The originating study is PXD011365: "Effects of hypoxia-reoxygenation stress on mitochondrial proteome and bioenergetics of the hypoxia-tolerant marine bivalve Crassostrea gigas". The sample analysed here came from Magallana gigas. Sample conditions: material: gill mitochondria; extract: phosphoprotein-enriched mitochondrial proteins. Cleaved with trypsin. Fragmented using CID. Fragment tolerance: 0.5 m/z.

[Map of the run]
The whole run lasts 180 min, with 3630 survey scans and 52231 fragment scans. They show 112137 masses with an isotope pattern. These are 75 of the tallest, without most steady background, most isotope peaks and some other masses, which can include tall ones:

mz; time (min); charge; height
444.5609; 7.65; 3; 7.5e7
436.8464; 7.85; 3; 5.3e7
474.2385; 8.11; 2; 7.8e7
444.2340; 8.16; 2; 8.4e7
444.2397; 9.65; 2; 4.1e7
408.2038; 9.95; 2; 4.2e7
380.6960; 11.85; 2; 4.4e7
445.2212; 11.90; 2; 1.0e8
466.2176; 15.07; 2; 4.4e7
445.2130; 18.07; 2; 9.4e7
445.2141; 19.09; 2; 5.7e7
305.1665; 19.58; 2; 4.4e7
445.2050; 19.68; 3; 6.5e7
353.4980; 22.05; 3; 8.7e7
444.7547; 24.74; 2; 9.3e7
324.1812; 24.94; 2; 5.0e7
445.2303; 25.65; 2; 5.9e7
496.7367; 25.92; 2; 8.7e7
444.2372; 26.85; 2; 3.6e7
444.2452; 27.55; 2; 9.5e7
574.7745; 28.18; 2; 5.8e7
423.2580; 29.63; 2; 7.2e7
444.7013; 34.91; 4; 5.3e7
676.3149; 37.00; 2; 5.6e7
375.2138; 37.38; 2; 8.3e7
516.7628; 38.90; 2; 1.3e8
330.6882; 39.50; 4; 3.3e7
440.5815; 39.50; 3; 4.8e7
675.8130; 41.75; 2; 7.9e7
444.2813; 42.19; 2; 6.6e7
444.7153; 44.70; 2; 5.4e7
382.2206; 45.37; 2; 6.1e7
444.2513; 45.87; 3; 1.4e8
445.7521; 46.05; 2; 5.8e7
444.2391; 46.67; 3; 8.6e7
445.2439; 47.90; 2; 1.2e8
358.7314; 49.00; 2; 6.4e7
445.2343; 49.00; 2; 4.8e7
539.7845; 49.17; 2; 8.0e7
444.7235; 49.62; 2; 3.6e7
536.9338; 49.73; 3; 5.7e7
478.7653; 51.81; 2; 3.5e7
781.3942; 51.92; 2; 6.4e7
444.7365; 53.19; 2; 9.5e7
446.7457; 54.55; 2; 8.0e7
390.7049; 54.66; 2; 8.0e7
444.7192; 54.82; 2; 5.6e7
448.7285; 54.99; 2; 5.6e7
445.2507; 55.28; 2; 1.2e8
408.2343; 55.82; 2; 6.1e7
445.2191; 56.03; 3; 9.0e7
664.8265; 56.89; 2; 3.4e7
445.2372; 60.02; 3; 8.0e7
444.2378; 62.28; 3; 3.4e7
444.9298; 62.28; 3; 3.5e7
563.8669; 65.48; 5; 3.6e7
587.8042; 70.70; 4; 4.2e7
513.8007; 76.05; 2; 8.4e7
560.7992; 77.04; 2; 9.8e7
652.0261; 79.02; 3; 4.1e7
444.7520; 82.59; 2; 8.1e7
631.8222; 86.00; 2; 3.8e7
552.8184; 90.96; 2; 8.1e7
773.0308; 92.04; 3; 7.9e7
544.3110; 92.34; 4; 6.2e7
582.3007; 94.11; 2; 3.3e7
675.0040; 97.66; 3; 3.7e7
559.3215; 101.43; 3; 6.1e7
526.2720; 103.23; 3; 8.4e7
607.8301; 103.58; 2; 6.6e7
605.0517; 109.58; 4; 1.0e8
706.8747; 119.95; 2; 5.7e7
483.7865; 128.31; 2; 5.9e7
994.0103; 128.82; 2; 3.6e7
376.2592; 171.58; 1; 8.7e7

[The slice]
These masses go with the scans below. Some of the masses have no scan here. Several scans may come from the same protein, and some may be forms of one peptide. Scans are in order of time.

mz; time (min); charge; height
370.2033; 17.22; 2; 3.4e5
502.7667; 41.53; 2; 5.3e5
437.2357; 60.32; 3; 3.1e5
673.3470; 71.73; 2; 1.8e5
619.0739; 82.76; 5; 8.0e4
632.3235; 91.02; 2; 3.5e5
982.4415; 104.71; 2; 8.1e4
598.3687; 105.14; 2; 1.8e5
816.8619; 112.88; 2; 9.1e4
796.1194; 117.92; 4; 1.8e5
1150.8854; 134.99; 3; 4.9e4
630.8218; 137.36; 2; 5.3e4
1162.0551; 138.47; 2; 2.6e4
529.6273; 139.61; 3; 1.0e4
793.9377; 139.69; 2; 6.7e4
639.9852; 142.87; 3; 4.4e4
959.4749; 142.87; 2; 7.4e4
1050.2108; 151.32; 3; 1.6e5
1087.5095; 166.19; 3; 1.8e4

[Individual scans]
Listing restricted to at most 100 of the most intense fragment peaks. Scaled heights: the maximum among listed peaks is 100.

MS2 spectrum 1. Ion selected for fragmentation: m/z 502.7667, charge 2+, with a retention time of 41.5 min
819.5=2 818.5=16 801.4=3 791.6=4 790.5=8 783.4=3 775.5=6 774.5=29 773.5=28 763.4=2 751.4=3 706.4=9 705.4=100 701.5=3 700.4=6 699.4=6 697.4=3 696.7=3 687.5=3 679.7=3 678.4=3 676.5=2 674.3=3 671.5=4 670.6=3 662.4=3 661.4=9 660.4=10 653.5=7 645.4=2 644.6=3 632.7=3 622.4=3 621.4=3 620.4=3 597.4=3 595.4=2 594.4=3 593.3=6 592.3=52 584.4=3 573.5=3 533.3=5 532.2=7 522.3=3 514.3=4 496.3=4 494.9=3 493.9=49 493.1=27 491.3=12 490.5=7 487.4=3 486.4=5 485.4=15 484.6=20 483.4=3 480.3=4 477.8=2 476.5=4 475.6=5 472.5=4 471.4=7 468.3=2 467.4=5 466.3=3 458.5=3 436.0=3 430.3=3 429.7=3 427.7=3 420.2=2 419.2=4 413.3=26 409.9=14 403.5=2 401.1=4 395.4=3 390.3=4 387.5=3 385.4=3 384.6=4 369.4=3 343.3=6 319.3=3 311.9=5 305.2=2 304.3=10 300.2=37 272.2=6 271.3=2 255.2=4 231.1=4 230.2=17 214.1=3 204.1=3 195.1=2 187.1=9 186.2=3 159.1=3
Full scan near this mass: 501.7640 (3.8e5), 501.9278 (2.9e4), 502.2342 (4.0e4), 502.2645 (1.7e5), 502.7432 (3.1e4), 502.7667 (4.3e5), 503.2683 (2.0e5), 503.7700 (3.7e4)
Leading candidate: DAIITTADGK
Chance of being right: 0.99
Protein: Transglutaminase-like domain-containing protein (A0A8W8ILL9, Magallana gigas)
Ion assignments: 705.4 is y7+, 592.3 is y6+, 493.9 is parent-H2O++, 300.2 is b3+, 773.5 is a8+, 413.3 is b4+, 818.5 is y8+, 409.9 is y8++, 491.3 is y5+, 187.1 is b2+, 706.4 is y7+ isotope, 593.3 is y6+ isotope, 272.2 is a3+, 390.3 is y4+, 496.3 is b5-H2O+, 514.3 is b5+, 204.1 is y2+, 186.2 is y2-H2O+, 801.4 is b8+, 159.1 is a2+, 597.4 is b6-H2O+, 319.3 is y3+, 819.5 is y8+ isotope

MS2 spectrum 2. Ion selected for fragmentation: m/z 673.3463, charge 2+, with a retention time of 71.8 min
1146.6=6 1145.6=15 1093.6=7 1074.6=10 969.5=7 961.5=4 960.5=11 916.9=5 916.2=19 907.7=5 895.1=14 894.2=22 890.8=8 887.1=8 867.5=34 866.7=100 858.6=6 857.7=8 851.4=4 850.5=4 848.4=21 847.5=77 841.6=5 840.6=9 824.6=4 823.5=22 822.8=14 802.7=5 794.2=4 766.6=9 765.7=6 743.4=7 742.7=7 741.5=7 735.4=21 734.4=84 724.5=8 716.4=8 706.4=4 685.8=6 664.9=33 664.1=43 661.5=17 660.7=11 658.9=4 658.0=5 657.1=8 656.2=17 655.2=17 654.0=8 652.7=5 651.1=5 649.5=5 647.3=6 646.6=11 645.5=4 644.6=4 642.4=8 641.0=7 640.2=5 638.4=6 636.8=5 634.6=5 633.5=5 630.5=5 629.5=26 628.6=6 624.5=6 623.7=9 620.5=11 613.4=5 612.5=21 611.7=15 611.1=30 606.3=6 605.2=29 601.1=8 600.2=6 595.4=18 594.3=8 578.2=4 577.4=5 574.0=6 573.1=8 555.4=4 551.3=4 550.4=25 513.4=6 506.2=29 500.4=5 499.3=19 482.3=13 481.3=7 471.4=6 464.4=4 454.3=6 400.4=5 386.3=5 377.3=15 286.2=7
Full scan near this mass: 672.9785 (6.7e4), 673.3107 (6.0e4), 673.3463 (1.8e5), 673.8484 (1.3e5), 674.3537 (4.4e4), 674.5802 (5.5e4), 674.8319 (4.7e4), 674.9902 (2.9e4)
Leading candidate: VTANLIEVESDR
Chance of being right: 0.90
Protein: Transglutaminase-like domain-containing protein (A0A8W8ILL9, Magallana gigas)
Ion assignments: 734.4 is y6+, 847.5 is y7+, 664.1 is parent-H2O++, 506.2 is y4+, 605.2 is y5+, 823.5 is b8-NH3+, 612.5 is b6+, 735.4 is y6+ isotope, 848.4 is y7+ isotope, 499.3 is b5+, 595.4 is b6-NH3+, 377.3 is y3+, 1145.6 is y10+, 482.3 is b5-NH3+, 960.5 is y8+, 1074.6 is y9+, 840.6 is b8+, 594.3 is b6-H2O+, 716.4 is y6-H2O+, 724.5 is b7-NH3+, 741.5 is b7+, 481.3 is b5-H2O+, 969.5 is b9+, 1146.6 is y10+ isotope, 606.3 is y5+ isotope, 471.4 is a5+, 500.4 is b5+ isotope, 613.4 is b6+ isotope, 386.3 is b4+, 841.6 is b8+ isotope, 961.5 is y8+ isotope, 824.6 is b8-NH3+ isotope

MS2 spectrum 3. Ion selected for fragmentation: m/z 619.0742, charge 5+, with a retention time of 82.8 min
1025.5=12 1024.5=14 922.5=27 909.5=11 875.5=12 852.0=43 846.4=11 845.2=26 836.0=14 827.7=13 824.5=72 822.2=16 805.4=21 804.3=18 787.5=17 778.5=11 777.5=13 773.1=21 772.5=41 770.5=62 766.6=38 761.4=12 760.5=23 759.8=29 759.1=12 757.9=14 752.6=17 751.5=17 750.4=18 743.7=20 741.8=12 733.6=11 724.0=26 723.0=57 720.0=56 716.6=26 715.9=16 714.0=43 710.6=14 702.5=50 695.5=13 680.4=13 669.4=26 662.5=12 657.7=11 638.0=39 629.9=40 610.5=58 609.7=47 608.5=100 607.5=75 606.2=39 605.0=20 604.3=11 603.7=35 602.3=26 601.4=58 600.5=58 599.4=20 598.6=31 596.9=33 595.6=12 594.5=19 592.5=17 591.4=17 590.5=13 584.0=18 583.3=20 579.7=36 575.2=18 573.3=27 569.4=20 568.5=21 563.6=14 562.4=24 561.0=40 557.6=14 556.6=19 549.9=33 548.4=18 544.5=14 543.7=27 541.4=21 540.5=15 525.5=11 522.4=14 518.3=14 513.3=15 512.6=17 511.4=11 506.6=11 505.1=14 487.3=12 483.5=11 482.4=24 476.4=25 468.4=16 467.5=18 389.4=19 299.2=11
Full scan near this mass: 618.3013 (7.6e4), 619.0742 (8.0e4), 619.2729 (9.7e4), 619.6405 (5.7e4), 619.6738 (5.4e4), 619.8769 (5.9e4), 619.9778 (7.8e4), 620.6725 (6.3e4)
Leading candidate: YKDHLDEDEEEDEWGTHVSPPSTFTK
Chance of being right: 0.99
Protein: Glycerophosphocholine phosphodiesterase GPCPD1 (A0A8W8KQ67, Magallana gigas)
Ion assignments: 824.5 is b13++, 723.0 is y13++, 702.5 is b11++, 772.5 is b6+ or b19+++, 629.9 is y12++, 638.0 is b10++, 845.2 is y15++, 583.3 is y5+, 787.5 is y14++, 777.5 is y7+, 680.4 is y6+, 909.5 is y16++

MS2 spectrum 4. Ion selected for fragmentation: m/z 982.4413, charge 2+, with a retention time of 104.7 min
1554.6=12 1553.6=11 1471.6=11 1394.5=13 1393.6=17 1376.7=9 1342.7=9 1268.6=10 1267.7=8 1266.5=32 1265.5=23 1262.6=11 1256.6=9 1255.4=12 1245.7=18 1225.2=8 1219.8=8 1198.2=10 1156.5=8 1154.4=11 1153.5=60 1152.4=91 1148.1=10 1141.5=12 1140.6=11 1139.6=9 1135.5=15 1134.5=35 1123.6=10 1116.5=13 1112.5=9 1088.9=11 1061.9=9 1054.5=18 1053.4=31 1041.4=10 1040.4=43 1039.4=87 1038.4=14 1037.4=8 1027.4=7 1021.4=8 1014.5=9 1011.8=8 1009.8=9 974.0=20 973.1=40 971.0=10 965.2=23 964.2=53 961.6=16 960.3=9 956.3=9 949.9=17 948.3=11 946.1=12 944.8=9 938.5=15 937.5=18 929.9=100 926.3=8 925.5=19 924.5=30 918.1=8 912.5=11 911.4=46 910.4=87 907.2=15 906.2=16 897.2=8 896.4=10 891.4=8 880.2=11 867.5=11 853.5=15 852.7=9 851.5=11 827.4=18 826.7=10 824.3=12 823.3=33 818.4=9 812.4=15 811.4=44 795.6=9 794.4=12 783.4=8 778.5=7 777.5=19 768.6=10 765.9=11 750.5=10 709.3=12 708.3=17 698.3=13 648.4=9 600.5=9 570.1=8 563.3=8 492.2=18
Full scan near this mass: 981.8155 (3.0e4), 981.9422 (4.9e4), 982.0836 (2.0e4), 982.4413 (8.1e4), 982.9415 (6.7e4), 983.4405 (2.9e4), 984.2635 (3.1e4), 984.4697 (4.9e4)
Leading candidate: YFVC(+57.02)QIIESDSESTER isolated at M+1
Chance of being right: 0.99
Protein: a variant or close relative of Glycerophosphocholine phosphodiesterase GPCPD1 (A0A8W8KQ67, Magallana gigas)
Ion assignments: 1152.4 is y10+, 1039.4 is y9+, 910.4 is y8+, 1153.5 is y10+ isotope, 911.4 is y8+ isotope, 811.4 is b6+, 1040.4 is y9+ isotope, 973.1 is parent-H2O++, 823.3 is y7+, 1053.4 is b8+, 924.5 is b7+, 1265.5 is y11+, 925.5 is b7+ isotope, 777.5 is y13++, 492.2 is y4+, 1054.5 is b8+ isotope, 708.3 is y6+, 1393.6 is y12+, 812.4 is b6+ isotope, 1394.5 is y12+ isotope, 698.3 is b5+, 824.3 is y7+ isotope, 1554.6 is y13+ isotope, 1140.6 is b9+, 1553.6 is y13+, 1471.6 is b12+, 896.4 is a7+, 1021.4 is y9-H2O+, 570.1 is b4+, 891.4 is y15-H2O++, 783.4 is a6+

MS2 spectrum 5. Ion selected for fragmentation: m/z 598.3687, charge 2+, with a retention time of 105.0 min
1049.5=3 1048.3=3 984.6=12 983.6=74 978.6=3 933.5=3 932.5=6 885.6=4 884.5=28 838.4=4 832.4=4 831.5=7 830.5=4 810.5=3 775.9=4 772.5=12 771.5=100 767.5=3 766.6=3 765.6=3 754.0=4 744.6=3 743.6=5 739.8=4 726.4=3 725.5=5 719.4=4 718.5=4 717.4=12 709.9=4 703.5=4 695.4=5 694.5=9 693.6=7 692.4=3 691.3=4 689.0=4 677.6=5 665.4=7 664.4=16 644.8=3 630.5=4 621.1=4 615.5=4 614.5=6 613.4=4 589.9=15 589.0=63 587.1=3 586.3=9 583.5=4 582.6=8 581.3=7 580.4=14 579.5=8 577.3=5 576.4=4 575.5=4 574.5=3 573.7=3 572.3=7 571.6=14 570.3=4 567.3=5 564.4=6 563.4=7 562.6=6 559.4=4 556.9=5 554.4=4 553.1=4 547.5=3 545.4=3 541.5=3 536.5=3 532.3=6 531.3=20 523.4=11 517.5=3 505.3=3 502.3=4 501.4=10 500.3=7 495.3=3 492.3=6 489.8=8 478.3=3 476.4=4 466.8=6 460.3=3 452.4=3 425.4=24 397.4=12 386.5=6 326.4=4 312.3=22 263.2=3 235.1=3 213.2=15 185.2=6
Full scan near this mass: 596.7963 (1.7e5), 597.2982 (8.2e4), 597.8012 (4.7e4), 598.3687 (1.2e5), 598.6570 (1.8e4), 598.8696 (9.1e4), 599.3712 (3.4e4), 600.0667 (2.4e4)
Leading candidate: no peptide assigned

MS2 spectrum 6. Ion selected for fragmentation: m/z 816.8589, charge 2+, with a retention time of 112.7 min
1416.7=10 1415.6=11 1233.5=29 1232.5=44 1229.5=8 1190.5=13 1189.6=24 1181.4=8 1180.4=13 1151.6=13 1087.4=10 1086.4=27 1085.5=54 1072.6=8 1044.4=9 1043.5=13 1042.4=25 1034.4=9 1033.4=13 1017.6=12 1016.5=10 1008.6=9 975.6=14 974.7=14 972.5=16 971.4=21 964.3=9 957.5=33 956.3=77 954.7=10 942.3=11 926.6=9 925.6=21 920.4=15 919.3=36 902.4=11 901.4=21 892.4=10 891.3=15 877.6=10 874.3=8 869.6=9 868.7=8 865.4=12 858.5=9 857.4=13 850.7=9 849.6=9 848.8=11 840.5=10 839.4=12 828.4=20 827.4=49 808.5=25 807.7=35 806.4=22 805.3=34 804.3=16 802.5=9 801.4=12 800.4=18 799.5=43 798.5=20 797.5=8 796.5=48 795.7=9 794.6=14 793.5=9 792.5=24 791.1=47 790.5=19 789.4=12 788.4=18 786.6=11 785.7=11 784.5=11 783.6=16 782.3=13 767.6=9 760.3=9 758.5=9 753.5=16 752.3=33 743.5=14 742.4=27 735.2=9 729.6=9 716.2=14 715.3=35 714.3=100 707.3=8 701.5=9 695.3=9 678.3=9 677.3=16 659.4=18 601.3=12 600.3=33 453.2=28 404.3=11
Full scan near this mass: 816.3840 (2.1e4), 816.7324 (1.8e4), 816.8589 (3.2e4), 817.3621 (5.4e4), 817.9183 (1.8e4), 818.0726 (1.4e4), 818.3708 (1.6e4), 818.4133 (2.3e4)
Leading candidate: VN(+0.98)GEFEEINFYDR
Chance of being right: 0.95
Protein: Glycerophosphocholine phosphodiesterase GPCPD1 (A0A8W8KQ67, Magallana gigas)
Ion assignments: 714.3 is y5+, 956.3 is y7+, 1085.5 is y8+, 827.4 is y6+, 1232.5 is y9+, 919.3 is b8+, 807.7 is parent-H2O++, 715.3 is y5+ isotope, 600.3 is y4+, 957.5 is y7+ isotope, 1233.5 is y9+ isotope, 453.2 is y3+, 1086.4 is y8+ isotope, 901.4 is b8-H2O+, 828.4 is y6+ isotope, 677.3 is b6+, 920.4 is b8+ isotope, 1180.4 is b10+, 1033.4 is b9+, 601.3 is y4+ isotope, 902.4 is b8-H2O+ isotope, 1016.5 is b9-NH3+, 1034.4 is b9+ isotope, 678.3 is b6+ isotope, 1181.4 is b10+ isotope

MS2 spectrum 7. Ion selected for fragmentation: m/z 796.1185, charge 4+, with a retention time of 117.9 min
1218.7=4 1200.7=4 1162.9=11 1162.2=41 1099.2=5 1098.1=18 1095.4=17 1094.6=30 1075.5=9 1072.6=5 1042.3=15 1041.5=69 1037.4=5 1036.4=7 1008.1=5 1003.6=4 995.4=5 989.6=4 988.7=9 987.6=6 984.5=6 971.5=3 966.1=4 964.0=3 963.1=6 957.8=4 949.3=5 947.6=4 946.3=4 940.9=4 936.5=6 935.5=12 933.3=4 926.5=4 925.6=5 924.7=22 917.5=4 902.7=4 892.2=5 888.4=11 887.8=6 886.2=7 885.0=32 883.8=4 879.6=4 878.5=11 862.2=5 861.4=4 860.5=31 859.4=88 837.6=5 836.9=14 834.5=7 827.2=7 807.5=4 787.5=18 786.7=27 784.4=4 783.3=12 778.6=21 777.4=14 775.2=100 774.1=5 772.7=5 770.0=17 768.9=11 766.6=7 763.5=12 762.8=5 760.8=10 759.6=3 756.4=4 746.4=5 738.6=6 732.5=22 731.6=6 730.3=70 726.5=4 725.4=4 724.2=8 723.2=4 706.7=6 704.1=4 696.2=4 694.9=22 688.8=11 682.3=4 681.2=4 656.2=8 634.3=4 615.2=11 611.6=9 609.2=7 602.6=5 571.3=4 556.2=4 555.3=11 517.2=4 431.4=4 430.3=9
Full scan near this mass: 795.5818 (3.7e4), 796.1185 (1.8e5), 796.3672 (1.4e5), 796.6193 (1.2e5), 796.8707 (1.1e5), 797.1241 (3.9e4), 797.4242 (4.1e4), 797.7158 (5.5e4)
Leading candidate: ISDNDRDDIHEDDIDPTDLQPFPTLER
Chance of being right: 0.95
Protein: Glycerophosphocholine phosphodiesterase GPCPD1 (A0A8W8KQ67, Magallana gigas)
Ion assignments: 775.2 is b20+++, 859.4 is y7+, 1041.5 is b18++, 1162.2 is b20++, 885.0 is b15++, 860.5 is y7+ isotope, 694.9 is b18+++, 732.5 is b19+++, 1098.1 is b19++, 615.2 is y5+, 430.3 is b4+ or y7++, 987.6 is y8+

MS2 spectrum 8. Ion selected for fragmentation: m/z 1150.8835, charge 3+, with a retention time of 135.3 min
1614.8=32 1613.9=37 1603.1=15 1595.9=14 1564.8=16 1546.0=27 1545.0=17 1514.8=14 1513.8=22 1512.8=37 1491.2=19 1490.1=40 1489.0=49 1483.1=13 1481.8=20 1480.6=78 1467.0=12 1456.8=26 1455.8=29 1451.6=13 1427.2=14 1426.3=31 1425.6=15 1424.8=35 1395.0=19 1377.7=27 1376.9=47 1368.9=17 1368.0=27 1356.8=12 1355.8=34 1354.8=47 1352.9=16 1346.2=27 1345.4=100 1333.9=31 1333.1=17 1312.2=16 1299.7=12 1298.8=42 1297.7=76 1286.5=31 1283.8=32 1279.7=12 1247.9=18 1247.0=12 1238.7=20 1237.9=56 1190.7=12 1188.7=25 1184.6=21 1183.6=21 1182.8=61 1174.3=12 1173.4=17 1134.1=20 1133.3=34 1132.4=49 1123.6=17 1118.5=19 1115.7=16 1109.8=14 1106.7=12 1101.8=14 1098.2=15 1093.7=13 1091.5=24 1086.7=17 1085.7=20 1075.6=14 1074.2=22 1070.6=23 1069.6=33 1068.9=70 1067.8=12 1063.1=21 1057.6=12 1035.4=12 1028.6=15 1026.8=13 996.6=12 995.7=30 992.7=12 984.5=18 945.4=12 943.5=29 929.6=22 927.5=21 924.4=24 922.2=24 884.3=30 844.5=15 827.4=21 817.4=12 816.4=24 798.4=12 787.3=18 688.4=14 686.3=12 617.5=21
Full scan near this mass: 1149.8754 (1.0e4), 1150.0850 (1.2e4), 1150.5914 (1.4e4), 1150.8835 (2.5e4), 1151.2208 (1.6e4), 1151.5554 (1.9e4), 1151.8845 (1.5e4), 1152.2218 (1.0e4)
Leading candidate: IVQEEVSATEPHPFPPC(+57.02)AYLNWGPGTSFYR isolated at M+1
Chance of being right: 0.90
Protein: Transglutaminase-like domain-containing protein (A0A8W8ILL9, Magallana gigas)
Ion assignments: 1297.7 is y11+ or y22++, 1182.8 is y20++, 1376.9 is y24++, 1283.8 is b22++, 1426.3 is y25++, 884.3 is y8+, 995.7 is b18++, 943.5 is y16++, 827.4 is y7+, 1333.1 is y23++, 1564.8 is b14+, 1312.2 is b23++, 1483.1 is b27++, 1190.7 is b21++

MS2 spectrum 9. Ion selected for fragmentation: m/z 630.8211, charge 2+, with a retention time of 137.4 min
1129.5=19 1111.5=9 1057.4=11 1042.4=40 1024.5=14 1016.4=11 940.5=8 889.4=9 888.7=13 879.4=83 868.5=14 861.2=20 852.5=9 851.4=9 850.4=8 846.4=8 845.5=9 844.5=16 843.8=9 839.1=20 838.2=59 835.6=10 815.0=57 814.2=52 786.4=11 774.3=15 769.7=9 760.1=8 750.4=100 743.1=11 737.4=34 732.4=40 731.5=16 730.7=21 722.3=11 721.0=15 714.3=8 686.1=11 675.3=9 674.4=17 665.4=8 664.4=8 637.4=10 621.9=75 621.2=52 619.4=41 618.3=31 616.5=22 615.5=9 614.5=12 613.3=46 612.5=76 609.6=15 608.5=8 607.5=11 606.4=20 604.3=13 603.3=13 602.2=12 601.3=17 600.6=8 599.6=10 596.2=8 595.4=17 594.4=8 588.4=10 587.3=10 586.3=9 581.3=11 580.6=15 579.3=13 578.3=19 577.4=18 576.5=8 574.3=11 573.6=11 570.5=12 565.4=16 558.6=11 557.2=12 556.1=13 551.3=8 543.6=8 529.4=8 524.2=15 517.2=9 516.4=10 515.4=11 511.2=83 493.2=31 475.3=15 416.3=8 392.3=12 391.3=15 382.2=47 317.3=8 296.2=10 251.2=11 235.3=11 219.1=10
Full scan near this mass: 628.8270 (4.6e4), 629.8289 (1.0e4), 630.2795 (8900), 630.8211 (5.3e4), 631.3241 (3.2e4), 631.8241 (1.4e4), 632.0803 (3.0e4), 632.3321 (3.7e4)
Leading candidate: TSYATLLEYSI
Chance of being right: 0.99
Protein: Transglutaminase-like domain-containing protein (A0A8W8ILL9, Magallana gigas)
Ion assignments: 750.4 is b7+, 511.2 is y4+, 879.4 is b8+, 621.9 is parent-H2O++, 838.2 is y7+, 382.2 is y3+, 619.4 is b6-H2O+, 1042.4 is b9+, 732.4 is b7-H2O+, 737.4 is y6+, 839.1 is y7+ isotope, 1129.5 is b10+, 524.2 is b5+, 1024.5 is b9-H2O+, 637.4 is b6+, 219.1 is y2+, 1111.5 is b10-H2O+

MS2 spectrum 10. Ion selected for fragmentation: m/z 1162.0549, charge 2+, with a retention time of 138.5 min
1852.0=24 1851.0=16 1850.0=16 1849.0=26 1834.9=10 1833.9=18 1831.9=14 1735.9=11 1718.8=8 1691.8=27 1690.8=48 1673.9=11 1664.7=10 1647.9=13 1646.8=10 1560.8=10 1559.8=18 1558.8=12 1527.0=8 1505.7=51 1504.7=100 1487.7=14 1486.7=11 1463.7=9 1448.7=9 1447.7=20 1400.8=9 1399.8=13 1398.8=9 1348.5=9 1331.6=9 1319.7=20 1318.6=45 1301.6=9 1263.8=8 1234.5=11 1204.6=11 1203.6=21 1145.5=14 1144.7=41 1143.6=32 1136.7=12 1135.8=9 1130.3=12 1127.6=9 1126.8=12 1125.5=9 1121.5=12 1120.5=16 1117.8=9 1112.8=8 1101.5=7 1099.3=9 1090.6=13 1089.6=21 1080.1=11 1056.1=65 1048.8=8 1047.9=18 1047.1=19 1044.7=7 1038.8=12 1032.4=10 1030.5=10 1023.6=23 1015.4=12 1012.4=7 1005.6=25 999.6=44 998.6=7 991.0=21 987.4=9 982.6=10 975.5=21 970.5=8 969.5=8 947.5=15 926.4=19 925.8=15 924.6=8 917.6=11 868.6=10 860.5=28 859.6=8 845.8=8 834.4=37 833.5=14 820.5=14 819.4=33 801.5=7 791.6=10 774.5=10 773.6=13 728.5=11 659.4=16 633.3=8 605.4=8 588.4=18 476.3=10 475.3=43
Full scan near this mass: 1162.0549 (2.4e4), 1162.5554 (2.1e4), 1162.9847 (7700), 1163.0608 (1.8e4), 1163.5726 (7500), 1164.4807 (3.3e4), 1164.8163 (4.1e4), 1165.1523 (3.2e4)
Leading candidate: LVLFC(+57.02)WGEDNNDSNAINTLK
Chance of being right: 0.99
Protein: Glycerophosphocholine phosphodiesterase GPCPD1 (A0A8W8KQ67, Magallana gigas)
Ion assignments: 1504.7 is y14+, 1056.1 is y18++, 1505.7 is y14+ isotope, 1690.8 is y15+, 1318.6 is y12+, 999.6 is y17++, 475.3 is y4+, 819.4 is b6+, 860.5 is y8+, 1691.8 is y15+ isotope, 1005.6 is b8+, 1089.6 is y10+, 1203.6 is y11+, 975.5 is y9+, 1447.7 is y13+, 1319.7 is y12+ isotope, 588.4 is y5+, 1120.5 is b9+, 659.4 is y6+, 820.5 is b6+ isotope, 1831.9 is b16-NH3+, 1487.7 is y14-NH3+, 1090.6 is y10+ isotope, 773.6 is y7+, 1121.5 is b9+ isotope, 1204.6 is y11+ isotope, 1735.9 is b15+, 1486.7 is y14-H2O+, 1234.5 is b10+, 1664.7 is b14+, 476.3 is y4+ isotope, 1301.6 is y12-NH3+, 1463.7 is b12+, 1448.7 is y13+ isotope, 1331.6 is b11-NH3+, 1348.5 is b11+, 633.3 is b5+, 1718.8 is b15-NH3+, 605.4 is a5+, 801.5 is b6-H2O+

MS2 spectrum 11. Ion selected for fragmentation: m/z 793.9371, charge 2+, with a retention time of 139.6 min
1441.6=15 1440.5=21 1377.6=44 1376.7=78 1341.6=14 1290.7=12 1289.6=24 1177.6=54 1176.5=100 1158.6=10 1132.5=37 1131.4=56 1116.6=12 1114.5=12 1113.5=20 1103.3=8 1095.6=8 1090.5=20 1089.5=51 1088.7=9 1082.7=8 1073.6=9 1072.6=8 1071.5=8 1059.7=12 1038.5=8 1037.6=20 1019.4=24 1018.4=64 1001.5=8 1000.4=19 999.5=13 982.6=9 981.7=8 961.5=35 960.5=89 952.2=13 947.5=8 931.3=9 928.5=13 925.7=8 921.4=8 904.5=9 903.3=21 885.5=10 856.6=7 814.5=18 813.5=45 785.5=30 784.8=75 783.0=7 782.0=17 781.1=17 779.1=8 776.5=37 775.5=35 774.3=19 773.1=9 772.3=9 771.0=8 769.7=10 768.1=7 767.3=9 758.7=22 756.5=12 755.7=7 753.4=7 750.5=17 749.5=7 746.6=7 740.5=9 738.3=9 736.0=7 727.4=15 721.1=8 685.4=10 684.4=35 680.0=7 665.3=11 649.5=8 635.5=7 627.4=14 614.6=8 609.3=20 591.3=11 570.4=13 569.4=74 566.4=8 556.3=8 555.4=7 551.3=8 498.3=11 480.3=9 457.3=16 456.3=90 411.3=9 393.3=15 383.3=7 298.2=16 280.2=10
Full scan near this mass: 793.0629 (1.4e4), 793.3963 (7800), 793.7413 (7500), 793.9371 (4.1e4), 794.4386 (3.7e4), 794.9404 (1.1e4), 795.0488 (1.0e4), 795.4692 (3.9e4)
Leading candidate: PLSLSEFEDLPLVK
Chance of being right: 0.99
Protein: Transglutaminase-like domain-containing protein (A0A8W8ILL9, Magallana gigas)
Ion assignments: 1176.5 is y10+, 456.3 is y4+, 960.5 is y8+, 1376.7 is y12+, 784.8 is parent-H2O++, 569.4 is y5+, 1018.4 is b9+, 1131.4 is b10+, 1177.6 is y10+ isotope, 1089.5 is y9+, 813.5 is y7+, 1377.6 is y12+ isotope, 1132.5 is b10+ isotope, 961.5 is y8+ isotope, 684.4 is y6+, 1289.6 is y11+, 1019.4 is b9+ isotope, 903.3 is b8+, 1113.5 is b10-H2O+, 609.3 is b6-H2O+, 1090.5 is y9+ isotope, 1000.4 is b9-H2O+, 774.3 is b7+, 814.5 is y7+ isotope, 298.2 is b3+, 457.3 is y4+ isotope, 627.4 is b6+, 1341.6 is b12+, 570.4 is y5+ isotope, 1290.7 is y11+ isotope, 1114.5 is b10-H2O+ isotope, 498.3 is b5+, 685.4 is y6+ isotope, 411.3 is b4+, 1001.5 is b9-H2O+ isotope, 1071.5 is y9-H2O+, 551.3 is y5-H2O+, 680.0 is y12-H2O++, 383.3 is a4+

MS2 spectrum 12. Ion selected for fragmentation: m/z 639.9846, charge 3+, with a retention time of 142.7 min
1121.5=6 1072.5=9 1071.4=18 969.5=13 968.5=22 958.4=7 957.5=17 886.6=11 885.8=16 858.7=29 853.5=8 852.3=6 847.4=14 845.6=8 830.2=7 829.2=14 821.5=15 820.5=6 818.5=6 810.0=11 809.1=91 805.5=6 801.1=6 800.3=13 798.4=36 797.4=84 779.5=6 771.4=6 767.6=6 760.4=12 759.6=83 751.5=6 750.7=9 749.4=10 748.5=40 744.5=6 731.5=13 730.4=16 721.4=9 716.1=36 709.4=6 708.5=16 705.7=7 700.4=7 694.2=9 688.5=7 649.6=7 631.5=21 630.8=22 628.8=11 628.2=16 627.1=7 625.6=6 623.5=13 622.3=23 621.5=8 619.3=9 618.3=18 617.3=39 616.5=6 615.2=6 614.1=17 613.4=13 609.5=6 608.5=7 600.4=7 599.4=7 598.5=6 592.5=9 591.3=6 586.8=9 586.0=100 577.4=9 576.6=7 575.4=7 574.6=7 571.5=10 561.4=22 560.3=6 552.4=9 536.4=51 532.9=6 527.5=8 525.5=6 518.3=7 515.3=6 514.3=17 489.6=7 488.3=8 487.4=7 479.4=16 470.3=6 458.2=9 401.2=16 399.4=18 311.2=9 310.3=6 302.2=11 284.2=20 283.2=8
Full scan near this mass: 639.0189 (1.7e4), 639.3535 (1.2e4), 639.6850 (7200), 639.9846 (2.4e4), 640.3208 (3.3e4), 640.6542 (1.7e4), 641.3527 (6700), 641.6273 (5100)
Leading candidate: DSVVSFIVNC(+57.02)PSVGFYK
Chance of being right: 0.99
Protein: Transglutaminase-like domain-containing protein (A0A8W8ILL9, Magallana gigas)
Ion assignments: 586.0 is y10++, 809.1 is y14++, 797.4 is y7+, 759.6 is y13++, 536.4 is y9++, 748.5 is b7+, 617.3 is b6-H2O+, 798.4 is y7+ isotope, 716.1 is y12++, 858.7 is y15++, 561.4 is b10++, 399.4 is y7++, 1071.4 is y9+, 618.3 is b6-H2O+ isotope, 514.3 is y4+, 957.5 is y8+, 479.4 is y8++, 730.4 is b7-H2O+, 401.2 is b4+, 847.4 is b8+, 613.4 is y5+, 302.2 is b3+, 749.4 is b7+ isotope, 1072.5 is y9+ isotope, 552.4 is b10-H2O++, 488.3 is b5+, 700.4 is y6+, 958.4 is y8+ isotope, 1121.5 is b10+, 779.5 is y7-H2O+, 515.3 is y4+ isotope, 310.3 is y2+

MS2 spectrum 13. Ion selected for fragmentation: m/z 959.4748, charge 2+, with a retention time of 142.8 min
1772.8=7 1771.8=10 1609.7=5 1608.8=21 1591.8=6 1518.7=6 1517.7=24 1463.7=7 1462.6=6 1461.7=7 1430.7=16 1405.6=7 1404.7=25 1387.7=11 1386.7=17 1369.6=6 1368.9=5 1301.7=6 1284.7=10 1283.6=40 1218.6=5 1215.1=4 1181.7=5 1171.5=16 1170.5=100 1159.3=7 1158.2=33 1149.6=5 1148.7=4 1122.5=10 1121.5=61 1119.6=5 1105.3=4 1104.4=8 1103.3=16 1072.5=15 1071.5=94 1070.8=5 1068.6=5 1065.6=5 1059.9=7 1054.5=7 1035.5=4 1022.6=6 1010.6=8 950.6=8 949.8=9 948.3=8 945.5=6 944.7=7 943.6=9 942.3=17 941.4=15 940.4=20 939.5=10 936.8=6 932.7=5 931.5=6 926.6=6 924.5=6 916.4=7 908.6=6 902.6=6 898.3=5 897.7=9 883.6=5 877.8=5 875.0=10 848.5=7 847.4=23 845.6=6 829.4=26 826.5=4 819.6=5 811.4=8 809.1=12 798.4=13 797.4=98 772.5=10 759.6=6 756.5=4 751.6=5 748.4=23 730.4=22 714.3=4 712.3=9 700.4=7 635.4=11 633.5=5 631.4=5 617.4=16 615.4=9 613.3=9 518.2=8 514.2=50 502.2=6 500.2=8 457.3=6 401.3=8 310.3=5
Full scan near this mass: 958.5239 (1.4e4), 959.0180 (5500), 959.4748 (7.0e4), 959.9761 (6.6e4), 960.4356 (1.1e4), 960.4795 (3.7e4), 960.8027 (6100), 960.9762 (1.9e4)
The same neutral mass as scan 12, in a different charge state and at about the same time. Recurring here: scan 12's b10+, y2+, y4+, y5+, y6+, y7+, y9+ and y14++.
Leading candidate: DSVVSFIVNC(+57.02)PSVGFYK
Chance of being right: 0.99
Protein: Transglutaminase-like domain-containing protein (A0A8W8ILL9, Magallana gigas)
Ion assignments: 1170.5 is y10+, 797.4 is y7+, 1071.5 is y9+, 1121.5 is b10+, 514.2 is y4+, 1283.6 is y11+, 829.4 is b8-H2O+, 1404.7 is b13+, 1517.7 is y13+, 847.4 is b8+, 748.4 is b7+, 730.4 is b7-H2O+, 1608.8 is b15+, 940.4 is y8-NH3+, 1386.7 is b13-H2O+, 1171.5 is y10+ isotope, 1430.7 is y12+, 617.4 is b6-H2O+, 1072.5 is y9+ isotope, 941.4 is y8-NH3+ isotope, 798.4 is y7+ isotope, 809.1 is y14++, 1387.7 is b13-H2O+ isotope, 635.4 is b6+, 1122.5 is b10+ isotope, 1771.8 is b16+, 1284.7 is y11+ isotope, 613.3 is y5+, 401.3 is b4+, 700.4 is y6+, 1772.8 is b16+ isotope, 1461.7 is b14+, 1405.6 is b13+ isotope, 848.5 is b8+ isotope, 1054.5 is y9-NH3+, 457.3 is y3+, 1518.7 is y13+ isotope, 1591.8 is b15-NH3+, 1462.6 is b14+ isotope, 1609.7 is b15+ isotope, 310.3 is y2+, 1218.6 is b11+

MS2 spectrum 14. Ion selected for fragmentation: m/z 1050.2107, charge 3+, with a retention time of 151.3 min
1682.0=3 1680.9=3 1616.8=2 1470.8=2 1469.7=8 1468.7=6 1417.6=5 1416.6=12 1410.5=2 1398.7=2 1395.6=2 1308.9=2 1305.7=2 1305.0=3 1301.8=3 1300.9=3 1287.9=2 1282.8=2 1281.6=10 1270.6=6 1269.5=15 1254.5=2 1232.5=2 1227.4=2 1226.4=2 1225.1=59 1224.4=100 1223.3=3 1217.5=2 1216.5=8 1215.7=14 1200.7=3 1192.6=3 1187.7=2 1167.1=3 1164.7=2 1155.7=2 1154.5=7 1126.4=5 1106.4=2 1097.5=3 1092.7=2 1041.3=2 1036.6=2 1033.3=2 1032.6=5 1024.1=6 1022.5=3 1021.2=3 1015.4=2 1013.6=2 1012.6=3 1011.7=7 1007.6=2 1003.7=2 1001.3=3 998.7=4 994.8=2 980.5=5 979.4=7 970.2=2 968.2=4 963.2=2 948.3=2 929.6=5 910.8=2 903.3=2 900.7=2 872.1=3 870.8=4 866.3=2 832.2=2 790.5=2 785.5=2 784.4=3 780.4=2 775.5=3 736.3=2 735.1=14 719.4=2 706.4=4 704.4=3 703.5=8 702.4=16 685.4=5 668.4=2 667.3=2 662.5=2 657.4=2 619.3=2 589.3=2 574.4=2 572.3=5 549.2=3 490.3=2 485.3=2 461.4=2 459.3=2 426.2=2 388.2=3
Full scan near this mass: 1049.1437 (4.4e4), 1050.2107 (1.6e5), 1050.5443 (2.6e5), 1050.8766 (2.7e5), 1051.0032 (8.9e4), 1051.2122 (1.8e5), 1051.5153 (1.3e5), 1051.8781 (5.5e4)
Leading candidate: LQLYAIPVNDPSQQLPGVYNYLINC(+57.02)QK
Chance of being right: 0.90
Protein: Transglutaminase-like domain-containing protein (A0A8W8ILL9, Magallana gigas)
Ion assignments: 1224.4 is y21++, 702.4 is b6+, 735.1 is y12++, 1215.7 is y9+, 1216.5 is y9+ isotope, 703.5 is b6+ isotope, 1011.7 is y17++, 1468.7 is y12+, 572.3 is b5-NH3+, 685.4 is b6-NH3+, 784.4 is b14++, 549.2 is y4+, 1680.9 is b15+, 1682.0 is b15+ isotope, 1300.9 is b23++, 963.2 is y16++

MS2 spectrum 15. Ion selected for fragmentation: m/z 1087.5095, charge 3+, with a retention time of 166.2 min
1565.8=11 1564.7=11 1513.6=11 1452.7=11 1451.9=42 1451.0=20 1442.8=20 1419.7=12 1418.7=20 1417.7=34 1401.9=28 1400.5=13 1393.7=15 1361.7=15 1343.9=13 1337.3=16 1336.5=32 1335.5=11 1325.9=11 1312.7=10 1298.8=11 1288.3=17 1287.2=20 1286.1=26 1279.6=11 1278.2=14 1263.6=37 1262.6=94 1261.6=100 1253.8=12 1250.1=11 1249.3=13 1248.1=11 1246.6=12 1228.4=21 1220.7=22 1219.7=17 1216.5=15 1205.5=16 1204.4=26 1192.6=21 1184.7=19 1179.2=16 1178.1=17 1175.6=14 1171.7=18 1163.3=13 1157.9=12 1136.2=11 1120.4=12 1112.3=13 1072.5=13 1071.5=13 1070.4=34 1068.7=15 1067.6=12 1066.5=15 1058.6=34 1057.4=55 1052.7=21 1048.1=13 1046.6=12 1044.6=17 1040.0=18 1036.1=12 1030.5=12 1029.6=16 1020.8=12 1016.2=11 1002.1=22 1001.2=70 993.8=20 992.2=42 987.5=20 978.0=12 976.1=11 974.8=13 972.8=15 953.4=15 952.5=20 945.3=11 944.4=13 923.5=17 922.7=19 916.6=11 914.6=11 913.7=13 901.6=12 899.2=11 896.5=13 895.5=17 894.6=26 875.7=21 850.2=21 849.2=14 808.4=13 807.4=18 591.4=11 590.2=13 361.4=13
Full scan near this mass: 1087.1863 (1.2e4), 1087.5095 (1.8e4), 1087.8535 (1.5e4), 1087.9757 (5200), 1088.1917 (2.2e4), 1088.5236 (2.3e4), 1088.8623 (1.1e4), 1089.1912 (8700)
Leading candidate: no reliable match

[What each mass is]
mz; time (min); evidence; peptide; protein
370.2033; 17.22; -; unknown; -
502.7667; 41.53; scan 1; DAIITTADGK; Transglutaminase-like domain-containing protein (A0A8W8ILL9)
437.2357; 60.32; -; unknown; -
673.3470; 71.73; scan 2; VTANLIEVESDR; Transglutaminase-like domain-containing protein (A0A8W8ILL9)
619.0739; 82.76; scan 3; YKDHLDEDEEEDEWGTHVSPPSTFTK; Glycerophosphocholine phosphodiesterase GPCPD1 (A0A8W8KQ67)
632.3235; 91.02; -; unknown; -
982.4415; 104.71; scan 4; YFVC(+57.02)QIIESDSESTER isolated at M+1; a variant or close relative of Glycerophosphocholine phosphodiesterase GPCPD1 (A0A8W8KQ67)
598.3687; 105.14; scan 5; unknown; -
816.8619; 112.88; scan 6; VN(+0.98)GEFEEINFYDR; Glycerophosphocholine phosphodiesterase GPCPD1 (A0A8W8KQ67)
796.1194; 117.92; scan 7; ISDNDRDDIHEDDIDPTDLQPFPTLER; Glycerophosphocholine phosphodiesterase GPCPD1 (A0A8W8KQ67)
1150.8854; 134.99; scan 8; IVQEEVSATEPHPFPPC(+57.02)AYLNWGPGTSFYR isolated at M+1; Transglutaminase-like domain-containing protein (A0A8W8ILL9)
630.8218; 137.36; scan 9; TSYATLLEYSI; Transglutaminase-like domain-containing protein (A0A8W8ILL9)
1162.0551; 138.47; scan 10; LVLFC(+57.02)WGEDNNDSNAINTLK; Glycerophosphocholine phosphodiesterase GPCPD1 (A0A8W8KQ67)
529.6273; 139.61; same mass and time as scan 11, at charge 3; PLSLSEFEDLPLVK; Transglutaminase-like domain-containing protein (A0A8W8ILL9)
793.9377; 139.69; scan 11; PLSLSEFEDLPLVK; Transglutaminase-like domain-containing protein (A0A8W8ILL9)
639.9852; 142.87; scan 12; DSVVSFIVNC(+57.02)PSVGFYK; Transglutaminase-like domain-containing protein (A0A8W8ILL9)
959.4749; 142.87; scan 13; DSVVSFIVNC(+57.02)PSVGFYK; Transglutaminase-like domain-containing protein (A0A8W8ILL9)
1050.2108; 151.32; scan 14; LQLYAIPVNDPSQQLPGVYNYLINC(+57.02)QK; Transglutaminase-like domain-containing protein (A0A8W8ILL9)
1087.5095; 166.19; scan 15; unknown; -

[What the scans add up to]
- Scans 1, 2, 8, 9, 11, 12, 13 and 14: 7 peptides of Transglutaminase-like domain-containing protein (A0A8W8ILL9, Magallana gigas). These scans cover residues 229-242, 387-396, 961-990, 1143-1154, 1166-1209 and 1303-1313 of its 1313 residues.
- Scans 3, 4, 6, 7 and 10: 5 peptides of Glycerophosphocholine phosphodiesterase GPCPD1 (A0A8W8KQ67, Magallana gigas) or of its close relatives.